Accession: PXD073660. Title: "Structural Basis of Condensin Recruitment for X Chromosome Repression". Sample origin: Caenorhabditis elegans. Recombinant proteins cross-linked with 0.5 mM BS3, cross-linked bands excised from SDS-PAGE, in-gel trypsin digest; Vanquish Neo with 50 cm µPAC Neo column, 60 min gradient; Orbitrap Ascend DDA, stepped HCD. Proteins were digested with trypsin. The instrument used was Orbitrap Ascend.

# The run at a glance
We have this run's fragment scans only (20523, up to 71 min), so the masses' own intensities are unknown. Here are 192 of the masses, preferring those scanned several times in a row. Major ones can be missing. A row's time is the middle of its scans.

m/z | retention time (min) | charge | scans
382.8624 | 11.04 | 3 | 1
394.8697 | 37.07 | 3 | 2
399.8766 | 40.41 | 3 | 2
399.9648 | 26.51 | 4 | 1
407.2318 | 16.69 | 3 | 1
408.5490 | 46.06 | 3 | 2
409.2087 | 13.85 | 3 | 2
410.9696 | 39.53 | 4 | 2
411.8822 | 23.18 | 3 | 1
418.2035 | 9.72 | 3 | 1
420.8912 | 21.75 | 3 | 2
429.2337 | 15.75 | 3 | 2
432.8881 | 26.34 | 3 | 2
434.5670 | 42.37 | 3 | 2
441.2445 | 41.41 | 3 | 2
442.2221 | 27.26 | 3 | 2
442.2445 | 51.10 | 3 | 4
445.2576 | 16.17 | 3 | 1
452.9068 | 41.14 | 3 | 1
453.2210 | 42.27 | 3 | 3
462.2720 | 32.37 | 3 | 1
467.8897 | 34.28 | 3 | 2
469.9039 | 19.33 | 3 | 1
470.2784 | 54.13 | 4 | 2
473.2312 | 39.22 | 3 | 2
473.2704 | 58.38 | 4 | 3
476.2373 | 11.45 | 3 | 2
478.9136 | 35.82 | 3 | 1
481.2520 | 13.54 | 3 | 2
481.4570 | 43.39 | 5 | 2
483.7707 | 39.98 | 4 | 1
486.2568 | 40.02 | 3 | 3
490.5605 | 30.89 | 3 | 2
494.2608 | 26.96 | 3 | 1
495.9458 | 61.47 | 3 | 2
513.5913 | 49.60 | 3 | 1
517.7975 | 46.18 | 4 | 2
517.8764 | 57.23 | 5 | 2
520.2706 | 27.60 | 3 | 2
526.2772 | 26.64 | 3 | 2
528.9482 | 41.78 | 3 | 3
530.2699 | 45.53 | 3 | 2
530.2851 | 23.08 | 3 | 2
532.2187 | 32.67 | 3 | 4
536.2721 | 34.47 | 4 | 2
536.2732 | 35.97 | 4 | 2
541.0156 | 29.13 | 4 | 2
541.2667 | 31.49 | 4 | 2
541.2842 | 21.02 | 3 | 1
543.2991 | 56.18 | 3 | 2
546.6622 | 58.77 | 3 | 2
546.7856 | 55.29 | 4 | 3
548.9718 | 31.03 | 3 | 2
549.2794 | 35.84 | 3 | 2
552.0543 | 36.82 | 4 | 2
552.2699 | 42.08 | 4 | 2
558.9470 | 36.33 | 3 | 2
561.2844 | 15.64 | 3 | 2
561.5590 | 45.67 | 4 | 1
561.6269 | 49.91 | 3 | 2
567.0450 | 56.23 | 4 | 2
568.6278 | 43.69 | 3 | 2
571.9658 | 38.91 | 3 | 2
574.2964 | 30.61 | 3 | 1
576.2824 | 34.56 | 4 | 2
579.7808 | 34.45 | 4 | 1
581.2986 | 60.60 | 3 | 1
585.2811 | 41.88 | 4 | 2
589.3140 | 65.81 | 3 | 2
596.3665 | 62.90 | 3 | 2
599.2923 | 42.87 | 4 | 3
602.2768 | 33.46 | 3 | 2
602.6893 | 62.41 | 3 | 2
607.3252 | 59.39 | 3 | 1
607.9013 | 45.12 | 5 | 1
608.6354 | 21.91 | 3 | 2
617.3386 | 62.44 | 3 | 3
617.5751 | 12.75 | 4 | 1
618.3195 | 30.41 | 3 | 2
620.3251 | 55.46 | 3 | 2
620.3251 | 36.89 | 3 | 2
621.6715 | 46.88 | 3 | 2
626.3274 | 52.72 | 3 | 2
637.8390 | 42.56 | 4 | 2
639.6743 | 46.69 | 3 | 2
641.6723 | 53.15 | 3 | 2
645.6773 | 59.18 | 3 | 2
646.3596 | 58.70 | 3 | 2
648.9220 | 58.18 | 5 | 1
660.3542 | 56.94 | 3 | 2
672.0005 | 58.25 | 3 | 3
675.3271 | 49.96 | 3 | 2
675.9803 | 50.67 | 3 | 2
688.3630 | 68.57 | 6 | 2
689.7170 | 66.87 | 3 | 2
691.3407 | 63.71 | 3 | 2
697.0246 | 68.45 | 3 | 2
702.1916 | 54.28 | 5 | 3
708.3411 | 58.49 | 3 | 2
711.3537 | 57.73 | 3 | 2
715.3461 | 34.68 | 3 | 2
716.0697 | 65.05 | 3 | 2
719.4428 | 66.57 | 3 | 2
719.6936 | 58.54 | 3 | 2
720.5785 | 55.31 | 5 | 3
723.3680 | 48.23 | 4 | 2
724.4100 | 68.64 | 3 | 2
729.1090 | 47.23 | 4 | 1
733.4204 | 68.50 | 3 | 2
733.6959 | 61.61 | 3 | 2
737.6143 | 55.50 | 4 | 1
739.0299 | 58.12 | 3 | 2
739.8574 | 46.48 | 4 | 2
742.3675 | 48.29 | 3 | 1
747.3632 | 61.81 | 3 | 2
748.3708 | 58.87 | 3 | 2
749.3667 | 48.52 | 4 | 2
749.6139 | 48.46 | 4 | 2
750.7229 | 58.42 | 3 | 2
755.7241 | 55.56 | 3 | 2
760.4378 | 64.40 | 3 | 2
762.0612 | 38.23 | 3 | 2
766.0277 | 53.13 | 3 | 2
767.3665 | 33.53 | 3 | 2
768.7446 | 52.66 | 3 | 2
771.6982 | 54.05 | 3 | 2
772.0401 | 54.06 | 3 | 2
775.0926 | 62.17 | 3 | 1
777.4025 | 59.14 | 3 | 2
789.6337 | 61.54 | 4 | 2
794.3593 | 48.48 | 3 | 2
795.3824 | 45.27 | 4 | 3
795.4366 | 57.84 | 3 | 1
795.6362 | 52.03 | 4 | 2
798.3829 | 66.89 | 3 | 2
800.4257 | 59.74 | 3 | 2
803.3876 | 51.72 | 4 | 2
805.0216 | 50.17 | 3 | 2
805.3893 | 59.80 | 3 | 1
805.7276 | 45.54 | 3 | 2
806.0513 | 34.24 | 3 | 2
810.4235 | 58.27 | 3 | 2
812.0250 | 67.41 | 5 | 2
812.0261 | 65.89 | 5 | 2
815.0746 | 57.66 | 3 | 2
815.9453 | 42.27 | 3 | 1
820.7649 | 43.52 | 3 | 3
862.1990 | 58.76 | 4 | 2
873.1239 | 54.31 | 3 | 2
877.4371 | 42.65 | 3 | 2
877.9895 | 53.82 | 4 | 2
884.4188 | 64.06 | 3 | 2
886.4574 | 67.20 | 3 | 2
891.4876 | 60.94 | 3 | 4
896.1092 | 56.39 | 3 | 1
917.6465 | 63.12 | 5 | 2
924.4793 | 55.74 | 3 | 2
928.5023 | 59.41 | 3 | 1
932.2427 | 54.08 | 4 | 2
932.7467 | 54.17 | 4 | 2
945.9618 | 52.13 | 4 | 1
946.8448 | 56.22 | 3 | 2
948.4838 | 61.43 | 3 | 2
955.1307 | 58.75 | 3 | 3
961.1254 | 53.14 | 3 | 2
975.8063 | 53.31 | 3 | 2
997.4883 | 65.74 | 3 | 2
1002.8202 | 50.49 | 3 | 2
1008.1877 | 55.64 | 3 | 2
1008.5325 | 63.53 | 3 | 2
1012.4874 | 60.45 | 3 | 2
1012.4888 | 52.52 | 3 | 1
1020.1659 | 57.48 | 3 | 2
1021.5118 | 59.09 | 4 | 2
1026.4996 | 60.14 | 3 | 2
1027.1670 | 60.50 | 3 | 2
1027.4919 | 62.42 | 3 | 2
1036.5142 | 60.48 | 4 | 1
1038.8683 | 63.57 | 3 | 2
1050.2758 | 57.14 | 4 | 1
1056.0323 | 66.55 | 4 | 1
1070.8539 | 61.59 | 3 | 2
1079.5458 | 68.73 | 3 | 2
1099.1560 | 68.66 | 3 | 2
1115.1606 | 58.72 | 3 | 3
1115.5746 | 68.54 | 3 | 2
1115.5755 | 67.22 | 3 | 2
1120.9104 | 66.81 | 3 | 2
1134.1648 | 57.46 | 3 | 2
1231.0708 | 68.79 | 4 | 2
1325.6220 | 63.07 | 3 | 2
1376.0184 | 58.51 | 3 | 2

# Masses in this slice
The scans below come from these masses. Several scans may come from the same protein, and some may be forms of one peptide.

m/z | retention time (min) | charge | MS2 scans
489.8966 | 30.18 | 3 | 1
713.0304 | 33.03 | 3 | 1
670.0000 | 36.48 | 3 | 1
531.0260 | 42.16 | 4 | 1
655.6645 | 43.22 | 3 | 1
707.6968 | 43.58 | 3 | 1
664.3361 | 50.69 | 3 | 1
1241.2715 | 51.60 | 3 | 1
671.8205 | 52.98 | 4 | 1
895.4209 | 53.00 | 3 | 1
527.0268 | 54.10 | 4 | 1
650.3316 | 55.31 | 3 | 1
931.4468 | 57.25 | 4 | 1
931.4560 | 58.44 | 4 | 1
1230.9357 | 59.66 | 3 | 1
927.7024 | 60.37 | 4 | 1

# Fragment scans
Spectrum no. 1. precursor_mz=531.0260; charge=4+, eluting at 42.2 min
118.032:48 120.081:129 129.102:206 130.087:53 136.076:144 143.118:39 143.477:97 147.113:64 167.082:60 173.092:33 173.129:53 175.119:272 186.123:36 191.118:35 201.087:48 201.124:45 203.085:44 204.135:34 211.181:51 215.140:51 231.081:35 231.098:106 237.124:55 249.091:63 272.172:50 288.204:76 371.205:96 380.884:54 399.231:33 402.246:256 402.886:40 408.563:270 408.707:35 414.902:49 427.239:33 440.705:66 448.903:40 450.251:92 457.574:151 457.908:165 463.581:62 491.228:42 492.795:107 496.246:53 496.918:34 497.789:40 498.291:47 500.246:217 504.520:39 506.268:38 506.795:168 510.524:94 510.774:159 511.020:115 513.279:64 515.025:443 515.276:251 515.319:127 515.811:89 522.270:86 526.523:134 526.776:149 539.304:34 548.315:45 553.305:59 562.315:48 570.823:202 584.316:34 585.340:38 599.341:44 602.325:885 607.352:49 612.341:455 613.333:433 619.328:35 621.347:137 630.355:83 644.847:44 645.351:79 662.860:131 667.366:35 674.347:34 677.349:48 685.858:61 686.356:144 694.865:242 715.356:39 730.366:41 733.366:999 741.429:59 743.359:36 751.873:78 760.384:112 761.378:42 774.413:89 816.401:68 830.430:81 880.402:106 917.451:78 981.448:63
Peptide: RVDELKGTLQTM[+15.9949]MAENIR (confidence 99%)
Peak identities: 120.081 (b2-NH3 2+), 173.092 (internal AE-CO), 175.119 (y1), 186.123 (internal KG), 201.087 (internal AE), 203.085 (internal MA), 215.140 (internal TL), 231.081 (internal TM[+15.9949]-H2O), 249.091 (internal TM[+15.9949]), 288.204 (y2), 371.205 (b3), 380.884 (b10 3+), 402.246 (y3), 408.707 (y7-CH4SO 2+), 440.705 (y7 2+), 450.251 (b8 2+), 463.581 (b12 3+), 491.228 (y8 2+), 497.789 (b9-H2O 2+), 498.291 (b9-H2O 2+ isotope), 500.246 (b4), 506.795 (b9 2+), 513.279 (y4-H2O), 515.025 (precursor-CH4SO 4+), 515.276 (precursor-CH4SO 4+ isotope), 526.523 (precursor-H2O 4+), 526.776 (precursor-NH3 4+), 562.315 (b10-NH3 2+), 570.823 (b10 2+), 584.316 (y5-H2O), 585.340 (a5), 602.325 (y5), 612.341 (b11-H2O 2+), 613.333 (b5), 621.347 (b11 2+), 685.858 (b12-H2O 2+), 686.356 (b12-NH3 2+), 694.865 (b12 2+), 715.356 (y6-H2O), 733.366 (y6), 741.429 (b6), 751.873 (b13-NH3 2+), 760.384 (b13 2+), 816.401 (y7-CH4SO), 880.402 (y7), 917.451 (b16 2+), 981.448 (y8)

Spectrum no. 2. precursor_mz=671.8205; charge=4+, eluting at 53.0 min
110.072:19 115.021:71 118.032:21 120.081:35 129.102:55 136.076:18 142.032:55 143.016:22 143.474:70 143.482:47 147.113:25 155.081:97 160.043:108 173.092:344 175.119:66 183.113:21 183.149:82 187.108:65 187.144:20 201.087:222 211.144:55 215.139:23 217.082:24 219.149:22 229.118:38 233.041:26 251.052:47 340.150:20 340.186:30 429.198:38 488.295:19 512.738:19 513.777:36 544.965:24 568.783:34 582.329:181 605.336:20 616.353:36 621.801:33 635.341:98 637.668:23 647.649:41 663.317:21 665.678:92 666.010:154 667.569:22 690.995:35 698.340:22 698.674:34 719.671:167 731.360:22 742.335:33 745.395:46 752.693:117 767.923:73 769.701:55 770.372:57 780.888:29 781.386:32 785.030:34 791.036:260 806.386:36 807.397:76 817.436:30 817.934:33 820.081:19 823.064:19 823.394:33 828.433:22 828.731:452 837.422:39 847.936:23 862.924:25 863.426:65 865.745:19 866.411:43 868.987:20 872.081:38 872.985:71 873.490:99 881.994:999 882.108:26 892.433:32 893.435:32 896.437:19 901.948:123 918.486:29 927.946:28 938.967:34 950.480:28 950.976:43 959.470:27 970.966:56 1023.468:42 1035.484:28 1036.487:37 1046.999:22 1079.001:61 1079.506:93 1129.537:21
Peptide: AELDVSESELKDMTIMM[+15.9949]EQGQKR (confidence 95%); else AELDVSESELKDMTIM[+15.9949]MEQGQKR (confidence 5%)
Peak identities for the leading candidate: 173.092 (a2), 175.119 (y1), 201.087 (b2), 429.198 (b4), 488.295 (y4), 568.783 (y9 2+), 616.353 (y5), 621.801 (y21 4+), 647.649 (y16 3+), 667.569 (precursor-NH3 4+), 719.671 (y18 3+), 742.335 (y12 2+), 745.395 (y6), 752.693 (y19 3+), 791.036 (y20 3+), 806.386 (y13 2+), 828.433 (y7-CH4SO), 828.731 (y21 3+), 862.924 (y14 2+), 892.433 (y7), 893.435 (y7 isotope), 938.967 (y16-CH4SO 2+), 959.470 (y8-CH4SO), 970.966 (y16 2+), 1023.468 (y8), 1035.484 (y17 2+), 1046.999 (y18-CH4SO 2+), 1079.001 (y18 2+), 1079.506 (y18 2+ isotope)

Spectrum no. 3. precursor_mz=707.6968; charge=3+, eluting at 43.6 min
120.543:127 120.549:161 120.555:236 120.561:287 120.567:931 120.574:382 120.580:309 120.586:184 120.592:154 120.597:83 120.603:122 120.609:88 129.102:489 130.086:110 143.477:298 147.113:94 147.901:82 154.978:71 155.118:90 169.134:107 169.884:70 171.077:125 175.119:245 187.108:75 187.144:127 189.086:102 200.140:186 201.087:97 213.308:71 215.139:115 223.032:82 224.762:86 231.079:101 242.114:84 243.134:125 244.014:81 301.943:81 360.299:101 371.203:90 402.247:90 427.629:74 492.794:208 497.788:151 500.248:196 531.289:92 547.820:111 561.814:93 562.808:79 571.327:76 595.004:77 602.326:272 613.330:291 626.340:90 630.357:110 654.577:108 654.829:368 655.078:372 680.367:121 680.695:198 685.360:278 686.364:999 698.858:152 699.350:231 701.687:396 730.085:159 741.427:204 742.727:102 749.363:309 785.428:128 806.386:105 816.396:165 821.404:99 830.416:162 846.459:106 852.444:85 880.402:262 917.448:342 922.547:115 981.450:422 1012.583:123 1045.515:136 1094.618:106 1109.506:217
Same neutral mass as scan 1, in a different charge state. A modification may sit on another residue here, which would move the fragments between the two sites. Recurring here: that scan's b5, b6, b16 2+, y1, y3, y5, y7 and y8.
Peptide: RVDELKGTLQTMM[+15.9949]AENIR (confidence 98%)
Peak identities: 175.119 (y1), 242.114 (b4-NH3 2+), 371.203 (b3), 402.247 (y3), 497.788 (b9-H2O 2+), 500.248 (b4), 531.289 (y4), 561.814 (b10-H2O 2+), 602.326 (y5), 613.330 (b5), 685.360 (y6-CH4SO), 686.364 (precursor-CH4SO 3+), 741.427 (b6), 749.363 (y6), 880.402 (y7), 917.448 (b16 2+), 981.450 (y8), 1012.583 (b9), 1045.515 (y9-CH4SO), 1109.506 (y9)

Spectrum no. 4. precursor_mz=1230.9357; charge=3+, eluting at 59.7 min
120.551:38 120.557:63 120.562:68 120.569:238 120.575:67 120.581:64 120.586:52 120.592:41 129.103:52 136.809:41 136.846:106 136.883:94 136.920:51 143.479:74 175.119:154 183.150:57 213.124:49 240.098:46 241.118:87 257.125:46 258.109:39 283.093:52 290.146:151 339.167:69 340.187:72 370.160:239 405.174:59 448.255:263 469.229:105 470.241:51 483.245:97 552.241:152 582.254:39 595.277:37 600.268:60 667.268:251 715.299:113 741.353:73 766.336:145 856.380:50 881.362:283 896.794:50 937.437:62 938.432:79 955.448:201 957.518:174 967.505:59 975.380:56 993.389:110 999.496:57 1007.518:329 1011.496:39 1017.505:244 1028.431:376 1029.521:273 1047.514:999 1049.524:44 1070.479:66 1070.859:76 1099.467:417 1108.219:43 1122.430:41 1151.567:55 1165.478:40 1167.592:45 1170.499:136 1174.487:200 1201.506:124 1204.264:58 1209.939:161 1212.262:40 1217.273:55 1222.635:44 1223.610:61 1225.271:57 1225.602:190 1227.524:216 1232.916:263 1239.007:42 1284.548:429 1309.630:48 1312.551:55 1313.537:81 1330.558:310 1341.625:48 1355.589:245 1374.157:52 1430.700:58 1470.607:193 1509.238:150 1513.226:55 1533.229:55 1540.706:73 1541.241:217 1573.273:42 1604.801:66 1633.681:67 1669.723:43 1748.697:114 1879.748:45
Peptide: [+26.0157]-VDELKGTLQTM[+15.9949]MAENIRDNTELNAVTTELQDR (confidence 20%); else [+26.0157]-VDELKGTLQTMM[+15.9949]AENIRDNTELNAVTTELQDR (confidence 15%)
Peak identities for the leading candidate: 175.119 (y1), 213.124 (a2), 241.118 (b2), 290.146 (y2), 370.160 (b3), 483.245 (b4), 1151.567 (y20 2+), 1225.271 (precursor-NH3 3+), 1225.602 (precursor-NH3 3+ isotope)

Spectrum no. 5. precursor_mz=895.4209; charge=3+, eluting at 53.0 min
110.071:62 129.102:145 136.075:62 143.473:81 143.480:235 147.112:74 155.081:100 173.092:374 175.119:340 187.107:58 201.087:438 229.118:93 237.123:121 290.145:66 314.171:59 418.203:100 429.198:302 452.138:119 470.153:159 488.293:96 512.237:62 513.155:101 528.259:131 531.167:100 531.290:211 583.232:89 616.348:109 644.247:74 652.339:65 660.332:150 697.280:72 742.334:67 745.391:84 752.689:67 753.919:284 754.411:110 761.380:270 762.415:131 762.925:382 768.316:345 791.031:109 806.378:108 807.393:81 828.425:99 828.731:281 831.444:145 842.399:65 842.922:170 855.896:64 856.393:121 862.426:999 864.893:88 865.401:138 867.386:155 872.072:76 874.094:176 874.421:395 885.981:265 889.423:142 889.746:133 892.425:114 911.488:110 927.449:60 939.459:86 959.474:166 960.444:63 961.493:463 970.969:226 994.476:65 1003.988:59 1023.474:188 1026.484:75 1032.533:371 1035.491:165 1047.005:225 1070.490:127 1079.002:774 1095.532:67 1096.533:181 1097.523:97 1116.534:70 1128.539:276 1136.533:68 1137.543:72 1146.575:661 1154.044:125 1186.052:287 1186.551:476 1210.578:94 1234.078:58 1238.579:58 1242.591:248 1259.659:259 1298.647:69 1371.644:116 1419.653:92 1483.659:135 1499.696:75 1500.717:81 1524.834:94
The same neutral mass as scan 2, in a different charge state and at about the same time. Shared peaks include scan 2's y8, y12 2+, y13 2+, y16 2+, y17 2+, y18 2+, y20 3+ and y21 3+.
Peptide: AELDVSESELKDMTIMM[+15.9949]EQGQKR (confidence 90%); else AELDVSESELKDMTIM[+15.9949]MEQGQKR (confidence 5%)
Peak identities for the leading candidate: 173.092 (a2), 175.119 (y1), 201.087 (b2), 314.171 (b3), 429.198 (b4), 488.293 (y4), 512.237 (y8 2+), 528.259 (b5), 616.348 (y5), 742.334 (y12 2+), 745.391 (y6), 791.031 (y20 3+), 806.378 (y13 2+), 828.425 (y7-CH4SO), 828.731 (y21 3+), 874.094 (precursor-CH4SO 3+), 874.421 (y7-H2O), 889.423 (precursor-H2O 3+), 889.746 (precursor-NH3 3+), 892.425 (y7), 927.449 (y15 2+), 959.474 (y8-CH4SO), 970.969 (y16 2+), 1023.474 (y8), 1026.484 (y17-H2O 2+), 1035.491 (y17 2+), 1047.005 (y18-CH4SO 2+), 1070.490 (y18-NH3 2+), 1079.002 (y18 2+), 1096.533 (y19-CH4SO 2+), 1128.539 (y19 2+), 1136.533 (y9), 1137.543 (y9 isotope), 1154.044 (y20-CH4SO 2+), 1186.052 (y20 2+), 1186.551 (y20 2+ isotope), 1234.078 (y21-NH3 2+), 1242.591 (y21 2+), 1483.659 (y12)

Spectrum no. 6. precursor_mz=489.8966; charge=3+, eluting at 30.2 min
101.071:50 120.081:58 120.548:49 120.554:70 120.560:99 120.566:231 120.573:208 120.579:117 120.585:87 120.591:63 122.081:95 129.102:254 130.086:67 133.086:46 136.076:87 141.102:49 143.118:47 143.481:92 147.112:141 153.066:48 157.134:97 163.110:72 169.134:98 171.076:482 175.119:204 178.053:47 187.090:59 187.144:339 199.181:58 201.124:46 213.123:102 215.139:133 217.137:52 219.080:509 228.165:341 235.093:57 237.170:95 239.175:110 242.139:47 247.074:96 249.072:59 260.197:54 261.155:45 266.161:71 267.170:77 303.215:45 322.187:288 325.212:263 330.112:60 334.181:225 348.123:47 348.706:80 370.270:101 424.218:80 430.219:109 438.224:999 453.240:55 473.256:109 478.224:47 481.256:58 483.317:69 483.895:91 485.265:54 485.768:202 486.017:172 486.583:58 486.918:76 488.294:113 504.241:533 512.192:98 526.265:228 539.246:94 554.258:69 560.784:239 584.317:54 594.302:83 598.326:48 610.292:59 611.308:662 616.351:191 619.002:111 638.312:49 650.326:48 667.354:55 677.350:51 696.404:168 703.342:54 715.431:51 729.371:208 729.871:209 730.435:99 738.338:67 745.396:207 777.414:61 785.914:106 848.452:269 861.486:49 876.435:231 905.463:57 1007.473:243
Against scan 5, this peptide measures about 1216.57 Da lighter. Shared peaks include scan 5's y1, y4, y5 and y6.
Peptide: DMTIMMEQGQKR (confidence 99%)
Peak identities: 101.071 (Q immonium), 175.119 (y1), 219.080 (a2), 247.074 (b2), 303.215 (y2), 330.112 (b3-H2O), 348.123 (b3), 483.895 (precursor-H2O 3+), 488.294 (y4), 504.241 (y8 2+), 560.784 (y9 2+), 611.308 (y10 2+), 616.351 (y5), 745.396 (y6), 876.435 (y7), 1007.473 (y8)

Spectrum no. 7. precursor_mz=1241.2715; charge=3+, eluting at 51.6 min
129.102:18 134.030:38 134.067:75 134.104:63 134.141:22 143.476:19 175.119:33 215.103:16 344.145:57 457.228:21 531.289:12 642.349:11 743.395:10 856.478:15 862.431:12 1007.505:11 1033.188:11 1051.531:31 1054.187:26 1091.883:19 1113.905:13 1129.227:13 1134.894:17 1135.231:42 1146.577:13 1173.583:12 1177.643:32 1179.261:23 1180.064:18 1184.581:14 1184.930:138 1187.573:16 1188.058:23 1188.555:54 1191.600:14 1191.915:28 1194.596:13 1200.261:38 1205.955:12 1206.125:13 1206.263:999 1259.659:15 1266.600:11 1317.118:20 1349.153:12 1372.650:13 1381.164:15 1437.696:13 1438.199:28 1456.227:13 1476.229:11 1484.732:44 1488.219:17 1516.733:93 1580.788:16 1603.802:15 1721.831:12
Peptide: VDELKGTLQTM[+15.9949]MAE[+57.0215]NIRDNTELNAVTTELQDR (confidence 15%); else VDELKGTLQTMM[+15.9949]AE[+57.0215]NIRDNTELNAVTTELQDR (confidence 15%)
Peak identities for the leading candidate: 175.119 (y1), 215.103 (b2), 344.145 (b3), 457.228 (b4), 531.289 (y4), 642.349 (b6), 743.395 (b7), 856.478 (b8), 862.431 (y7), 1051.531 (y18 2+), 1146.577 (y10), 1259.659 (y11), 1372.650 (b24-NH3 2+), 1381.164 (b24 2+), 1603.802 (y14)

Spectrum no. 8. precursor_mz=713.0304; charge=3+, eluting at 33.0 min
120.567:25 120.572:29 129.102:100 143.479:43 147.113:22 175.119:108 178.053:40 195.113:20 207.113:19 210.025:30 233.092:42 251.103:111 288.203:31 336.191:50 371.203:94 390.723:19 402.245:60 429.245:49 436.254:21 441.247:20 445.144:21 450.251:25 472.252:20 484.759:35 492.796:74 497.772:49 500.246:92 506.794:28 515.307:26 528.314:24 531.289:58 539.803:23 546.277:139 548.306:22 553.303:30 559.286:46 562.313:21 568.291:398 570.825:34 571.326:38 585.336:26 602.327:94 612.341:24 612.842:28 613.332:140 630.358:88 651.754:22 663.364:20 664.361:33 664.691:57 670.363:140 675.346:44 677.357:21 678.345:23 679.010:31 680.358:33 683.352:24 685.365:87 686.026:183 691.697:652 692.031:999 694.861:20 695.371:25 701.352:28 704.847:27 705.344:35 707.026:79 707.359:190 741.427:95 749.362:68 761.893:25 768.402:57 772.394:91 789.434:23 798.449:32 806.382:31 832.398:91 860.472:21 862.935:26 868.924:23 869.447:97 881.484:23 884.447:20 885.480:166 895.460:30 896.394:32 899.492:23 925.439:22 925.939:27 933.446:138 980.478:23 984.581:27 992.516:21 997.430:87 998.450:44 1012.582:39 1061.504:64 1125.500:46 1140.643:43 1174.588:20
Against scan 1, the neutral mass is about 15.99 Da heavier. Shared peaks include that scan's b8 2+, b9 2+, b10 2+, b12 2+, y1, y2, y3 and y5. Moved by the same mass, divided by the ion's charge: that scan's b16 2+ to 925.439, y6 to 749.362, y7 to 896.394, y8 to 997.430.
Peptide: RVDELKGTLQTM[+15.9949]M[+15.9949]AENIR (confidence 99%)
Peak identities: 175.119 (y1), 288.203 (y2), 371.203 (b3), 390.723 (b7-H2O 2+), 402.245 (y3), 441.247 (b8-H2O 2+), 450.251 (b8 2+), 472.252 (a4), 500.246 (b4), 506.794 (b9 2+), 531.289 (y4), 562.313 (b10-NH3 2+), 570.825 (b10 2+), 571.326 (b10 2+ isotope), 585.336 (a5), 602.327 (y5), 612.341 (b11-H2O 2+), 612.842 (b11-NH3 2+), 613.332 (b5), 685.365 (y6-CH4SO), 691.697 (precursor-CH4SO 3+), 692.031 (precursor-CH4SO 3+ isotope), 694.861 (b12 2+), 707.026 (precursor-H2O 3+), 707.359 (precursor-NH3 3+), 741.427 (b6), 749.362 (y6), 798.449 (b7), 832.398 (y7-CH4SO), 881.484 (b8-H2O), 896.394 (y7), 899.492 (b8), 925.439 (b16 2+), 925.939 (b16 2+ isotope), 933.446 (y8-CH4SO), 984.581 (a9), 997.430 (y8), 1012.582 (b9), 1061.504 (y9-CH4SO), 1125.500 (y9), 1140.643 (b10), 1174.588 (y10-CH4SO)

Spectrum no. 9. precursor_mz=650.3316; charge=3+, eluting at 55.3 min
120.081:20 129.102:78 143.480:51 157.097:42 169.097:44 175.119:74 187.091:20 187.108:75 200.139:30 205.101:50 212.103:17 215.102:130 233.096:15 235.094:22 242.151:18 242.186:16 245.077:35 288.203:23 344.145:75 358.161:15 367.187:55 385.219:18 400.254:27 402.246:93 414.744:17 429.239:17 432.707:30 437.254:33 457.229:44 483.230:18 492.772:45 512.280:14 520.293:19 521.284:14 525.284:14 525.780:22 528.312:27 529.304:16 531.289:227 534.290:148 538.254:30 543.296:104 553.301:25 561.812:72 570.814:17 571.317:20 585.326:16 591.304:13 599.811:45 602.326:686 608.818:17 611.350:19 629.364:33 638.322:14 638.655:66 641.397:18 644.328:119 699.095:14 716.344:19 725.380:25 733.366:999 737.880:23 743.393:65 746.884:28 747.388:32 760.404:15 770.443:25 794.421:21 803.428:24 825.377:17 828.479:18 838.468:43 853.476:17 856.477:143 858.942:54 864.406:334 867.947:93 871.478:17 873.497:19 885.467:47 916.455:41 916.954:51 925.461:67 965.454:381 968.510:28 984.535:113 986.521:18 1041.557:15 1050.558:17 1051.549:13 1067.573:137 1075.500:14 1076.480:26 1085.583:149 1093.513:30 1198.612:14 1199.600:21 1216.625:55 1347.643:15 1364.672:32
Compared with scan 3, this peptide measures about 172.10 Da lighter. Recurring here: that scan's y1, y3, y4 and y5.
Peptide: VDELKGTLQTMMAENIR (confidence 99%)
Peak identities: 175.119 (y1), 187.108 (a2), 205.101 (internal TM-CO), 215.102 (b2), 233.096 (internal TM), 242.151 (internal LQ), 242.186 (internal LK), 245.077 (internal DE), 288.203 (y2), 344.145 (b3), 358.161 (internal DEL), 367.187 (y6 2+), 385.219 (y3-NH3), 400.254 (internal LKGT), 402.246 (y3), 432.707 (y7 2+), 457.229 (b4), 483.230 (y8 2+), 492.772 (b9 2+), 531.289 (y4), 534.290 (b10-H2O 2+), 538.254 (y9-H2O 2+), 543.296 (b10 2+), 585.326 (b5), 599.811 (b11-H2O 2+), 602.326 (y5), 608.818 (b11 2+), 644.328 (precursor-H2O 3+), 716.344 (y6-NH3), 725.380 (b7-H2O), 733.366 (y6), 737.880 (y13-H2O 2+), 743.393 (b7), 746.884 (y13 2+), 747.388 (y13 2+ isotope), 794.421 (y14-H2O 2+), 803.428 (y14 2+), 828.479 (a8), 838.468 (b8-H2O), 856.477 (b8), 858.942 (y15-H2O 2+), 864.406 (y7), 867.947 (y15 2+), 916.455 (y16-H2O 2+), 916.954 (y16-NH3 2+), 925.461 (y16 2+), 965.454 (y8), 984.535 (b9), 1067.573 (b10-H2O), 1075.500 (y9-H2O), 1076.480 (y9-NH3), 1085.583 (b10), 1093.513 (y9), 1198.612 (b11-H2O), 1199.600 (b11-NH3), 1216.625 (b11), 1364.672 (y12)

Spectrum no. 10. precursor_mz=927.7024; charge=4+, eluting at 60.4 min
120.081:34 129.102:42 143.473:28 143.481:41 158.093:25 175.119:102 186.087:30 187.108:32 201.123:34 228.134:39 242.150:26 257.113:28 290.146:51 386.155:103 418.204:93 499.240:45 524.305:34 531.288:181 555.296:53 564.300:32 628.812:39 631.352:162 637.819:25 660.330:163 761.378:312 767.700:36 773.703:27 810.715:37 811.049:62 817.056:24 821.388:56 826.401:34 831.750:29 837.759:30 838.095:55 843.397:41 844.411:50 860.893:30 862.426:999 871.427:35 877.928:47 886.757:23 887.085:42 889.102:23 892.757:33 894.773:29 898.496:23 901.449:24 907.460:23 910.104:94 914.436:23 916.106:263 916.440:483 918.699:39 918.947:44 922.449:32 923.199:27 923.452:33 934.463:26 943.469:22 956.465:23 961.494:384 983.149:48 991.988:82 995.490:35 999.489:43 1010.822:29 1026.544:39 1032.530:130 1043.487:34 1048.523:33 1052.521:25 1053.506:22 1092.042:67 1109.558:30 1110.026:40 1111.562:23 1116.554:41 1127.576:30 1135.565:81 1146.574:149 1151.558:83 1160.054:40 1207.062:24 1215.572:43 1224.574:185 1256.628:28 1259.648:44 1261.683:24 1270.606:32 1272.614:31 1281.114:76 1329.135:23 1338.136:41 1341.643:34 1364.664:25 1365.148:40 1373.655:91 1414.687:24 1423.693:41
Peptide: [+43.0058]-VDELKGTLQTMM[+15.9949]AENIRDNTELNAVTTELQDR (confidence 45%); else VDELK[+43.0058]GTLQTMM[+15.9949]AENIRDNTELNAVTTELQDR (confidence 20%); else VDELK[+43.0058]GTLQTM[+15.9949]MAENIRDNTELNAVTTELQDR (confidence 15%)
Peak identities for the leading candidate: 158.093 (y1-NH3), 175.119 (y1), 186.087 (internal NA), 201.123 (internal VT), 228.134 (internal NI), 242.150 (internal LQ), 290.146 (y2), 418.204 (y3), 531.288 (y4), 660.330 (y5), 761.378 (y6), 817.056 (b21 3+), 844.411 (y7-H2O), 860.893 (b15 2+), 862.426 (y7), 892.757 (b23 3+), 916.440 (b24 3+), 923.199 (precursor-H2O 4+), 923.452 (precursor-NH3 4+), 961.494 (y8), 983.149 (b26 3+), 995.490 (b17 2+), 1032.530 (y9), 1110.026 (b19 2+), 1111.562 (b10-NH3), 1146.574 (y10), 1151.558 (y20 2+), 1272.614 (b22-H2O 2+), 1365.148 (b24-H2O 2+), 1414.687 (b25-H2O 2+), 1423.693 (b25 2+)

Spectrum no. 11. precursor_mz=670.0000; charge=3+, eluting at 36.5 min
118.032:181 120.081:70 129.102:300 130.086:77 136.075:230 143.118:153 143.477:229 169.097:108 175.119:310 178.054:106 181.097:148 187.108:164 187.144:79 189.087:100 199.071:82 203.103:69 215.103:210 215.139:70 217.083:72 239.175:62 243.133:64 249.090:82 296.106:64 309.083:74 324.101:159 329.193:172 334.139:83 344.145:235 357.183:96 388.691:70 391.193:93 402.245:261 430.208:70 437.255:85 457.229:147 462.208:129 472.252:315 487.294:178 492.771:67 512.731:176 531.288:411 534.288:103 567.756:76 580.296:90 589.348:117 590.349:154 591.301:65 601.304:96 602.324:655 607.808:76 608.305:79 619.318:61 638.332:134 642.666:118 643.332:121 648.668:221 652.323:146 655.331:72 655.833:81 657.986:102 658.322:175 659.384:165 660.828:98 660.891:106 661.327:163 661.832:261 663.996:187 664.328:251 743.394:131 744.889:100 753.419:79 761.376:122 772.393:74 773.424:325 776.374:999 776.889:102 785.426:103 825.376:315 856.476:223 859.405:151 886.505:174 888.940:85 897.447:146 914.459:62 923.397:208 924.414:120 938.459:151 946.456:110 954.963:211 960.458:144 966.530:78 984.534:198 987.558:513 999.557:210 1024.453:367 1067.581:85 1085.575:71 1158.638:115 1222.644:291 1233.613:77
Peptide: no reliable match

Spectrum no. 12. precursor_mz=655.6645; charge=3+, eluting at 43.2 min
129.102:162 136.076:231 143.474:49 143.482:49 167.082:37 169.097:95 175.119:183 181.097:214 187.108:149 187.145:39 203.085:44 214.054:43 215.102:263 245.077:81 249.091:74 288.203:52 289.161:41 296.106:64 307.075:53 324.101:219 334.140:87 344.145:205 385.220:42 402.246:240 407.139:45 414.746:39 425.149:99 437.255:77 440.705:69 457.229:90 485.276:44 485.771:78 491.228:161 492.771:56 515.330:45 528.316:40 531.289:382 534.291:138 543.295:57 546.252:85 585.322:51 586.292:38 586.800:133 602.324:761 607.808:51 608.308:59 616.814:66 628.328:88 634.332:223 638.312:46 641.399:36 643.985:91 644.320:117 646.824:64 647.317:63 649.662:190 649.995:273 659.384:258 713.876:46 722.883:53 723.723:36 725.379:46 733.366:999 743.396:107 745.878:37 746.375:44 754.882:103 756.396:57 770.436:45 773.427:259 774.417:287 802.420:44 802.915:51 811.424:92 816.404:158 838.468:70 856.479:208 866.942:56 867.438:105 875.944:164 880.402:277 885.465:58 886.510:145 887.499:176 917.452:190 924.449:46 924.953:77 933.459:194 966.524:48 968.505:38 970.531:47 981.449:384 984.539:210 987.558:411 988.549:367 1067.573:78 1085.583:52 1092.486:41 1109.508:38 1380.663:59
Compared with scan 9, this peptide measures about 16.00 Da heavier. Shared peaks include scan 9's b10, b10 2+, y1, y2, y3, y4, y5 and y6. Shifted by that mass, divided by the ion's charge: that scan's b11 2+ to 616.814, y7 to 880.402, y7 2+ to 440.705, y8 to 981.449, y8 2+ to 491.228.
Peptide: VDELKGTLQTM[+15.9949]MAENIR (confidence 99%)
Peak identities: 175.119 (y1), 187.108 (a2), 203.085 (internal MA), 215.102 (b2), 245.077 (internal DE), 249.091 (internal TM[+15.9949]), 288.203 (y2), 344.145 (b3), 385.220 (y3-NH3), 402.246 (y3), 440.705 (y7 2+), 457.229 (b4), 491.228 (y8 2+), 492.771 (b9 2+), 531.289 (y4), 534.291 (b10-H2O 2+), 543.295 (b10 2+), 546.252 (y9-H2O 2+), 585.322 (b5), 602.324 (y5), 607.808 (b11-H2O 2+), 608.308 (b11-H2O 2+ isotope), 616.814 (b11 2+), 634.332 (precursor-CH4SO 3+), 649.662 (precursor-H2O 3+), 649.995 (precursor-NH3 3+), 722.883 (y13-CH4SO 2+), 725.379 (b7-H2O), 733.366 (y6), 743.396 (b7), 745.878 (y13-H2O 2+), 746.375 (y13-NH3 2+), 754.882 (y13 2+), 802.420 (y14-H2O 2+), 802.915 (y14-NH3 2+), 811.424 (y14 2+), 816.404 (y7-CH4SO), 838.468 (b8-H2O), 856.479 (b8), 866.942 (y15-H2O 2+), 867.438 (y15-NH3 2+), 875.944 (y15 2+), 880.402 (y7), 917.452 (y8-CH4SO), 924.449 (y16-H2O 2+), 924.953 (y16-NH3 2+), 933.459 (y16 2+), 966.524 (b9-H2O), 981.449 (y8), 984.539 (b9), 1067.573 (b10-H2O), 1085.583 (b10), 1092.486 (y9-NH3), 1109.508 (y9), 1380.663 (y12)

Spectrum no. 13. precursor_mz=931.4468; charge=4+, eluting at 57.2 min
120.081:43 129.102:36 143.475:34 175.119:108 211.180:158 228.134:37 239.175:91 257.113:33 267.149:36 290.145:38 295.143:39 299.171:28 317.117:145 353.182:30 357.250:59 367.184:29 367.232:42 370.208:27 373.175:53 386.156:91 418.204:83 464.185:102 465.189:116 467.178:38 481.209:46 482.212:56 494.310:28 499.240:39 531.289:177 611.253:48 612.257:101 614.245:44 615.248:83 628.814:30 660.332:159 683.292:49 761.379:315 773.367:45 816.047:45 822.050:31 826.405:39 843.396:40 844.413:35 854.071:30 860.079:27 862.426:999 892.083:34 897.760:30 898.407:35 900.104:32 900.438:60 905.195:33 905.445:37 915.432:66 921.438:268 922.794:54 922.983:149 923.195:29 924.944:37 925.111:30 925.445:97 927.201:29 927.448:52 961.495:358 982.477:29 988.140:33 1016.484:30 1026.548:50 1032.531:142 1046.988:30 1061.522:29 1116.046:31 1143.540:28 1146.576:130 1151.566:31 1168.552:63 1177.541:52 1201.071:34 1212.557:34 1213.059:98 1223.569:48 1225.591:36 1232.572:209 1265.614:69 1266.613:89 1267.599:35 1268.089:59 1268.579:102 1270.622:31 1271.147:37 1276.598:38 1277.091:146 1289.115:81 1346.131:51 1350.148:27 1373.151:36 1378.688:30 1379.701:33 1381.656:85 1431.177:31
Peptide: VDELK[+58.0055]GTLQTM[+15.9949]MAENIRDNTELNAVTTELQDR (confidence 20%); else VDELK[+58.0055]GTLQTMM[+15.9949]AENIRDNTELNAVTTELQDR (confidence 20%)
Peak identities for the leading candidate: 175.119 (y1), 228.134 (internal NI), 290.145 (y2), 299.171 (internal LNA), 418.204 (y3), 531.289 (y4), 660.332 (y5), 761.379 (y6), 822.050 (b21 3+), 844.413 (y7-H2O), 862.426 (y7), 897.760 (b23 3+), 921.438 (b24 3+), 924.944 (b16 2+), 927.201 (precursor-NH3 4+), 927.448 (precursor-NH3 4+ isotope), 961.495 (y8), 988.140 (b26 3+), 1032.531 (y9), 1116.046 (y19 2+), 1146.576 (y10), 1151.566 (y20 2+), 1223.569 (b21-H2O 2+), 1232.572 (b21 2+), 1289.115 (b22 2+), 1346.131 (b23 2+), 1373.151 (b24-NH3 2+), 1381.656 (b24 2+), 1431.177 (b25 2+)

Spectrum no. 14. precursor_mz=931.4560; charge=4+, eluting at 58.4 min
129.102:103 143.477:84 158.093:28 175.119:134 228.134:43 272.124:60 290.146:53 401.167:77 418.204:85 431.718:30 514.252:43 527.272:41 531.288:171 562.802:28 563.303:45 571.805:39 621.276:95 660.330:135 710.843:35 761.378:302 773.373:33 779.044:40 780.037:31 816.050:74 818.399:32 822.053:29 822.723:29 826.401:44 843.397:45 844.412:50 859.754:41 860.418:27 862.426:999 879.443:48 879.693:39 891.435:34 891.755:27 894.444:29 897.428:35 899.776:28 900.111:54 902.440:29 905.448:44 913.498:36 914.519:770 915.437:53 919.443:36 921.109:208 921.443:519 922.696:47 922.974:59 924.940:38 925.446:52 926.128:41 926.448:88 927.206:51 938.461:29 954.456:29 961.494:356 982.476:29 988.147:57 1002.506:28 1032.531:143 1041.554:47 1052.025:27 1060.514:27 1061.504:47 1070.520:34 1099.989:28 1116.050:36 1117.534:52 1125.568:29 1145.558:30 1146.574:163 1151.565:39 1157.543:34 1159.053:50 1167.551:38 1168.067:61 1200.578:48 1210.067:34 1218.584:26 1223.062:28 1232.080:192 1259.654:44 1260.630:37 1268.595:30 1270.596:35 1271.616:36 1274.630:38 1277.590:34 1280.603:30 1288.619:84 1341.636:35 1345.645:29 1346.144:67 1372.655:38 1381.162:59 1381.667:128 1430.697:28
Peptide: VDELK[+58.0055]GTLQTMM[+15.9949]AENIRDNTELNAVTTELQDR (confidence 65%); else VDELK[+58.0055]GTLQTM[+15.9949]MAENIRDNTELNAVTTELQDR (confidence 10%)
Peak identities for the leading candidate: 158.093 (y1-NH3), 175.119 (y1), 228.134 (internal NI), 290.146 (y2), 418.204 (y3), 431.718 (y7 2+), 531.288 (y4), 563.303 (b10-H2O 2+), 660.330 (y5), 761.378 (y6), 779.044 (b20 3+), 822.053 (b21 3+), 844.412 (y7-H2O), 859.754 (b22 3+), 862.426 (y7), 921.443 (b24 3+), 924.940 (b16 2+), 925.446 (b16 2+ isotope), 927.206 (precursor-NH3 4+), 954.456 (b25 3+), 961.494 (y8), 988.147 (b26 3+), 1032.531 (y9), 1060.514 (b18 2+), 1116.050 (y19 2+), 1117.534 (b19 2+), 1125.568 (b10-H2O), 1146.574 (y10), 1151.565 (y20 2+), 1159.053 (b20-H2O 2+), 1168.067 (b20 2+), 1259.654 (y11), 1274.630 (b11), 1280.603 (b22-NH3 2+), 1346.144 (b23 2+), 1372.655 (b24-H2O 2+), 1381.667 (b24 2+)

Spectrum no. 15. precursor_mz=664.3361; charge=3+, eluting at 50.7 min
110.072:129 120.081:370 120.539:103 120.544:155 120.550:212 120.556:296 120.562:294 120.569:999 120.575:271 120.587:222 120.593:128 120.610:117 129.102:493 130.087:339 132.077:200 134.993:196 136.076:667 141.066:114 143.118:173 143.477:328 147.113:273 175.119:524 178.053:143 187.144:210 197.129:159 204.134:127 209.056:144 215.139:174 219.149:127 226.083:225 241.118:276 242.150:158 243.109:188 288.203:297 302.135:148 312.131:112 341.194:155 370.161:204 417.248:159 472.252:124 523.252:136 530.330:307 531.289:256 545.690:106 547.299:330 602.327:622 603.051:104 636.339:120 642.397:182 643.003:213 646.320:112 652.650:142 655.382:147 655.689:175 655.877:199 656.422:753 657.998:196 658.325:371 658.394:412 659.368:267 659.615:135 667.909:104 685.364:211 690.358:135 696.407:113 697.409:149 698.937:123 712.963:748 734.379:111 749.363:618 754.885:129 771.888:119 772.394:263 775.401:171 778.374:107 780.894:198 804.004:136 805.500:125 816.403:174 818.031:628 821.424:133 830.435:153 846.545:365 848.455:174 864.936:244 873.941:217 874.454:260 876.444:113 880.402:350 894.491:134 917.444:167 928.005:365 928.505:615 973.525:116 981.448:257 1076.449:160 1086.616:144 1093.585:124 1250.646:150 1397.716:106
Relative to scan 12, this peptide measures about 26.01 Da heavier. The peaks in common include that scan's y1, y2, y4, y5, y7, y8 and y13 2+. Shifted by that mass: scan 12's b2 to 241.118, b3 to 370.161.
Peptide: [+26.0157]-VDELKGTLQTMM[+15.9949]AENIR (confidence 80%)
Peak identities: 175.119 (y1), 241.118 (b2), 288.203 (y2), 370.161 (b3), 531.289 (y4), 547.299 (b10-H2O 2+), 602.327 (y5), 643.003 (precursor-CH4SO 3+), 685.364 (y6-CH4SO), 749.363 (y6), 754.885 (y13 2+), 816.403 (y7-CH4SO), 880.402 (y7), 981.448 (y8), 1093.585 (b10-H2O)

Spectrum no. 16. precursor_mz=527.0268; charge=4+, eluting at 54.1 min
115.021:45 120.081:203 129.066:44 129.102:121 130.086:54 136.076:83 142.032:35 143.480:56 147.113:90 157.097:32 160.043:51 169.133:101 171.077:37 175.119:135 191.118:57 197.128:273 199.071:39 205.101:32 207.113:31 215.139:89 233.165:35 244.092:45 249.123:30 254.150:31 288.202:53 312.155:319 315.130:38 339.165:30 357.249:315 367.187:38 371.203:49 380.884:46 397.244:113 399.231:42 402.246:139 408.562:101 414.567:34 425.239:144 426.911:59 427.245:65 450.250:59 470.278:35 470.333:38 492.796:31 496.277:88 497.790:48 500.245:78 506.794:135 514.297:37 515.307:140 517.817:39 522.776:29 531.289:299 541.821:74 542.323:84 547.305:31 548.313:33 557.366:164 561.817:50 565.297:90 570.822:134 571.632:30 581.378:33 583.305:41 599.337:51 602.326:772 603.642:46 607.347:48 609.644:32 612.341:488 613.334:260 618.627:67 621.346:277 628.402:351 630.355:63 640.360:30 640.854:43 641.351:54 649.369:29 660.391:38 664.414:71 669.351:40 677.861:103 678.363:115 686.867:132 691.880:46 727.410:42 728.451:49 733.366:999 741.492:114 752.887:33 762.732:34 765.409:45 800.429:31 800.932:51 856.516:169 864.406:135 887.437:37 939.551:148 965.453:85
Against scan 3, this peptide measures about 15.99 Da lighter. The peaks in common include scan 3's b3, b4, b5, y1, y3, y4 and y5. Moved by the same mass: that scan's y6 to 733.366, y7 to 864.406, y8 to 965.453.
Peptide: RVDELKGTLQTMMAENIR (confidence 99%)
Peak identities: 120.081 (b2-NH3 2+), 175.119 (y1), 197.128 (internal TL-H2O), 215.139 (internal TL), 244.092 (internal EN), 288.202 (y2), 315.130 (internal AEN), 367.187 (y6 2+), 371.203 (b3), 380.884 (b10 3+), 402.246 (y3), 414.567 (b11 3+), 450.250 (b8 2+), 497.790 (b9-H2O 2+), 500.245 (b4), 506.794 (b9 2+), 531.289 (y4), 561.817 (b10-H2O 2+), 570.822 (b10 2+), 602.326 (y5), 612.341 (b11-H2O 2+), 613.334 (b5), 621.346 (b11 2+), 677.861 (b12-H2O 2+), 678.363 (b12-H2O 2+ isotope), 686.867 (b12 2+), 733.366 (y6), 864.406 (y7), 965.453 (y8)

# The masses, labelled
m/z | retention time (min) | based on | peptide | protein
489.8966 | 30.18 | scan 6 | DMTIMMEQGQKR | dpy-27
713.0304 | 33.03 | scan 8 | RVDELKGTLQTM[+15.9949]M[+15.9949]AENIR | dpy-27
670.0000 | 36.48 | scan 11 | not assigned | -
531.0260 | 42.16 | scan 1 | RVDELKGTLQTM[+15.9949]MAENIR | dpy-27
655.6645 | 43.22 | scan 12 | VDELKGTLQTM[+15.9949]MAENIR | dpy-27
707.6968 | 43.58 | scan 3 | RVDELKGTLQTMM[+15.9949]AENIR | dpy-27
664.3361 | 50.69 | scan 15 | [+26.0157]-VDELKGTLQTMM[+15.9949]AENIR (uncertain) | dpy-27, if the peptide is right
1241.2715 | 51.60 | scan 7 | VDELKGTLQTM[+15.9949]MAE[+57.0215]NIRDNTELNAVTTELQDR (only a guess) | dpy-27, if the peptide is right
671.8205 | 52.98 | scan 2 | AELDVSESELKDMTIMM[+15.9949]EQGQKR (site uncertain) | dpy-27
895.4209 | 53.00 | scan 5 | AELDVSESELKDMTIMM[+15.9949]EQGQKR (site uncertain) | dpy-27
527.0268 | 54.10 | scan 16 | RVDELKGTLQTMMAENIR | dpy-27
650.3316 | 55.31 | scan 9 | VDELKGTLQTMMAENIR | dpy-27
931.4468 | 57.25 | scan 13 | VDELK[+58.0055]GTLQTM[+15.9949]MAENIRDNTELNAVTTELQDR (only a guess) | dpy-27, if the peptide is right
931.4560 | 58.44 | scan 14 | VDELK[+58.0055]GTLQTMM[+15.9949]AENIRDNTELNAVTTELQDR (uncertain) | dpy-27, if the peptide is right
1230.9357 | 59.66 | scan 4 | [+26.0157]-VDELKGTLQTM[+15.9949]MAENIRDNTELNAVTTELQDR (only a guess) | dpy-27, if the peptide is right
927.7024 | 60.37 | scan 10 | [+43.0058]-VDELKGTLQTMM[+15.9949]AENIRDNTELNAVTTELQDR (only a guess) | dpy-27, if the peptide is right

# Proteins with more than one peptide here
- Scans 1, 2, 3, 5, 6, 8, 9, 12 and 16: 4 peptides of Chromosome condensation protein dpy-27 (dpy-27, P48996). These scans cover residues 506-545 of its 1469 residues. Scans 4, 7, 10, 13, 14 and 15 may belong here too.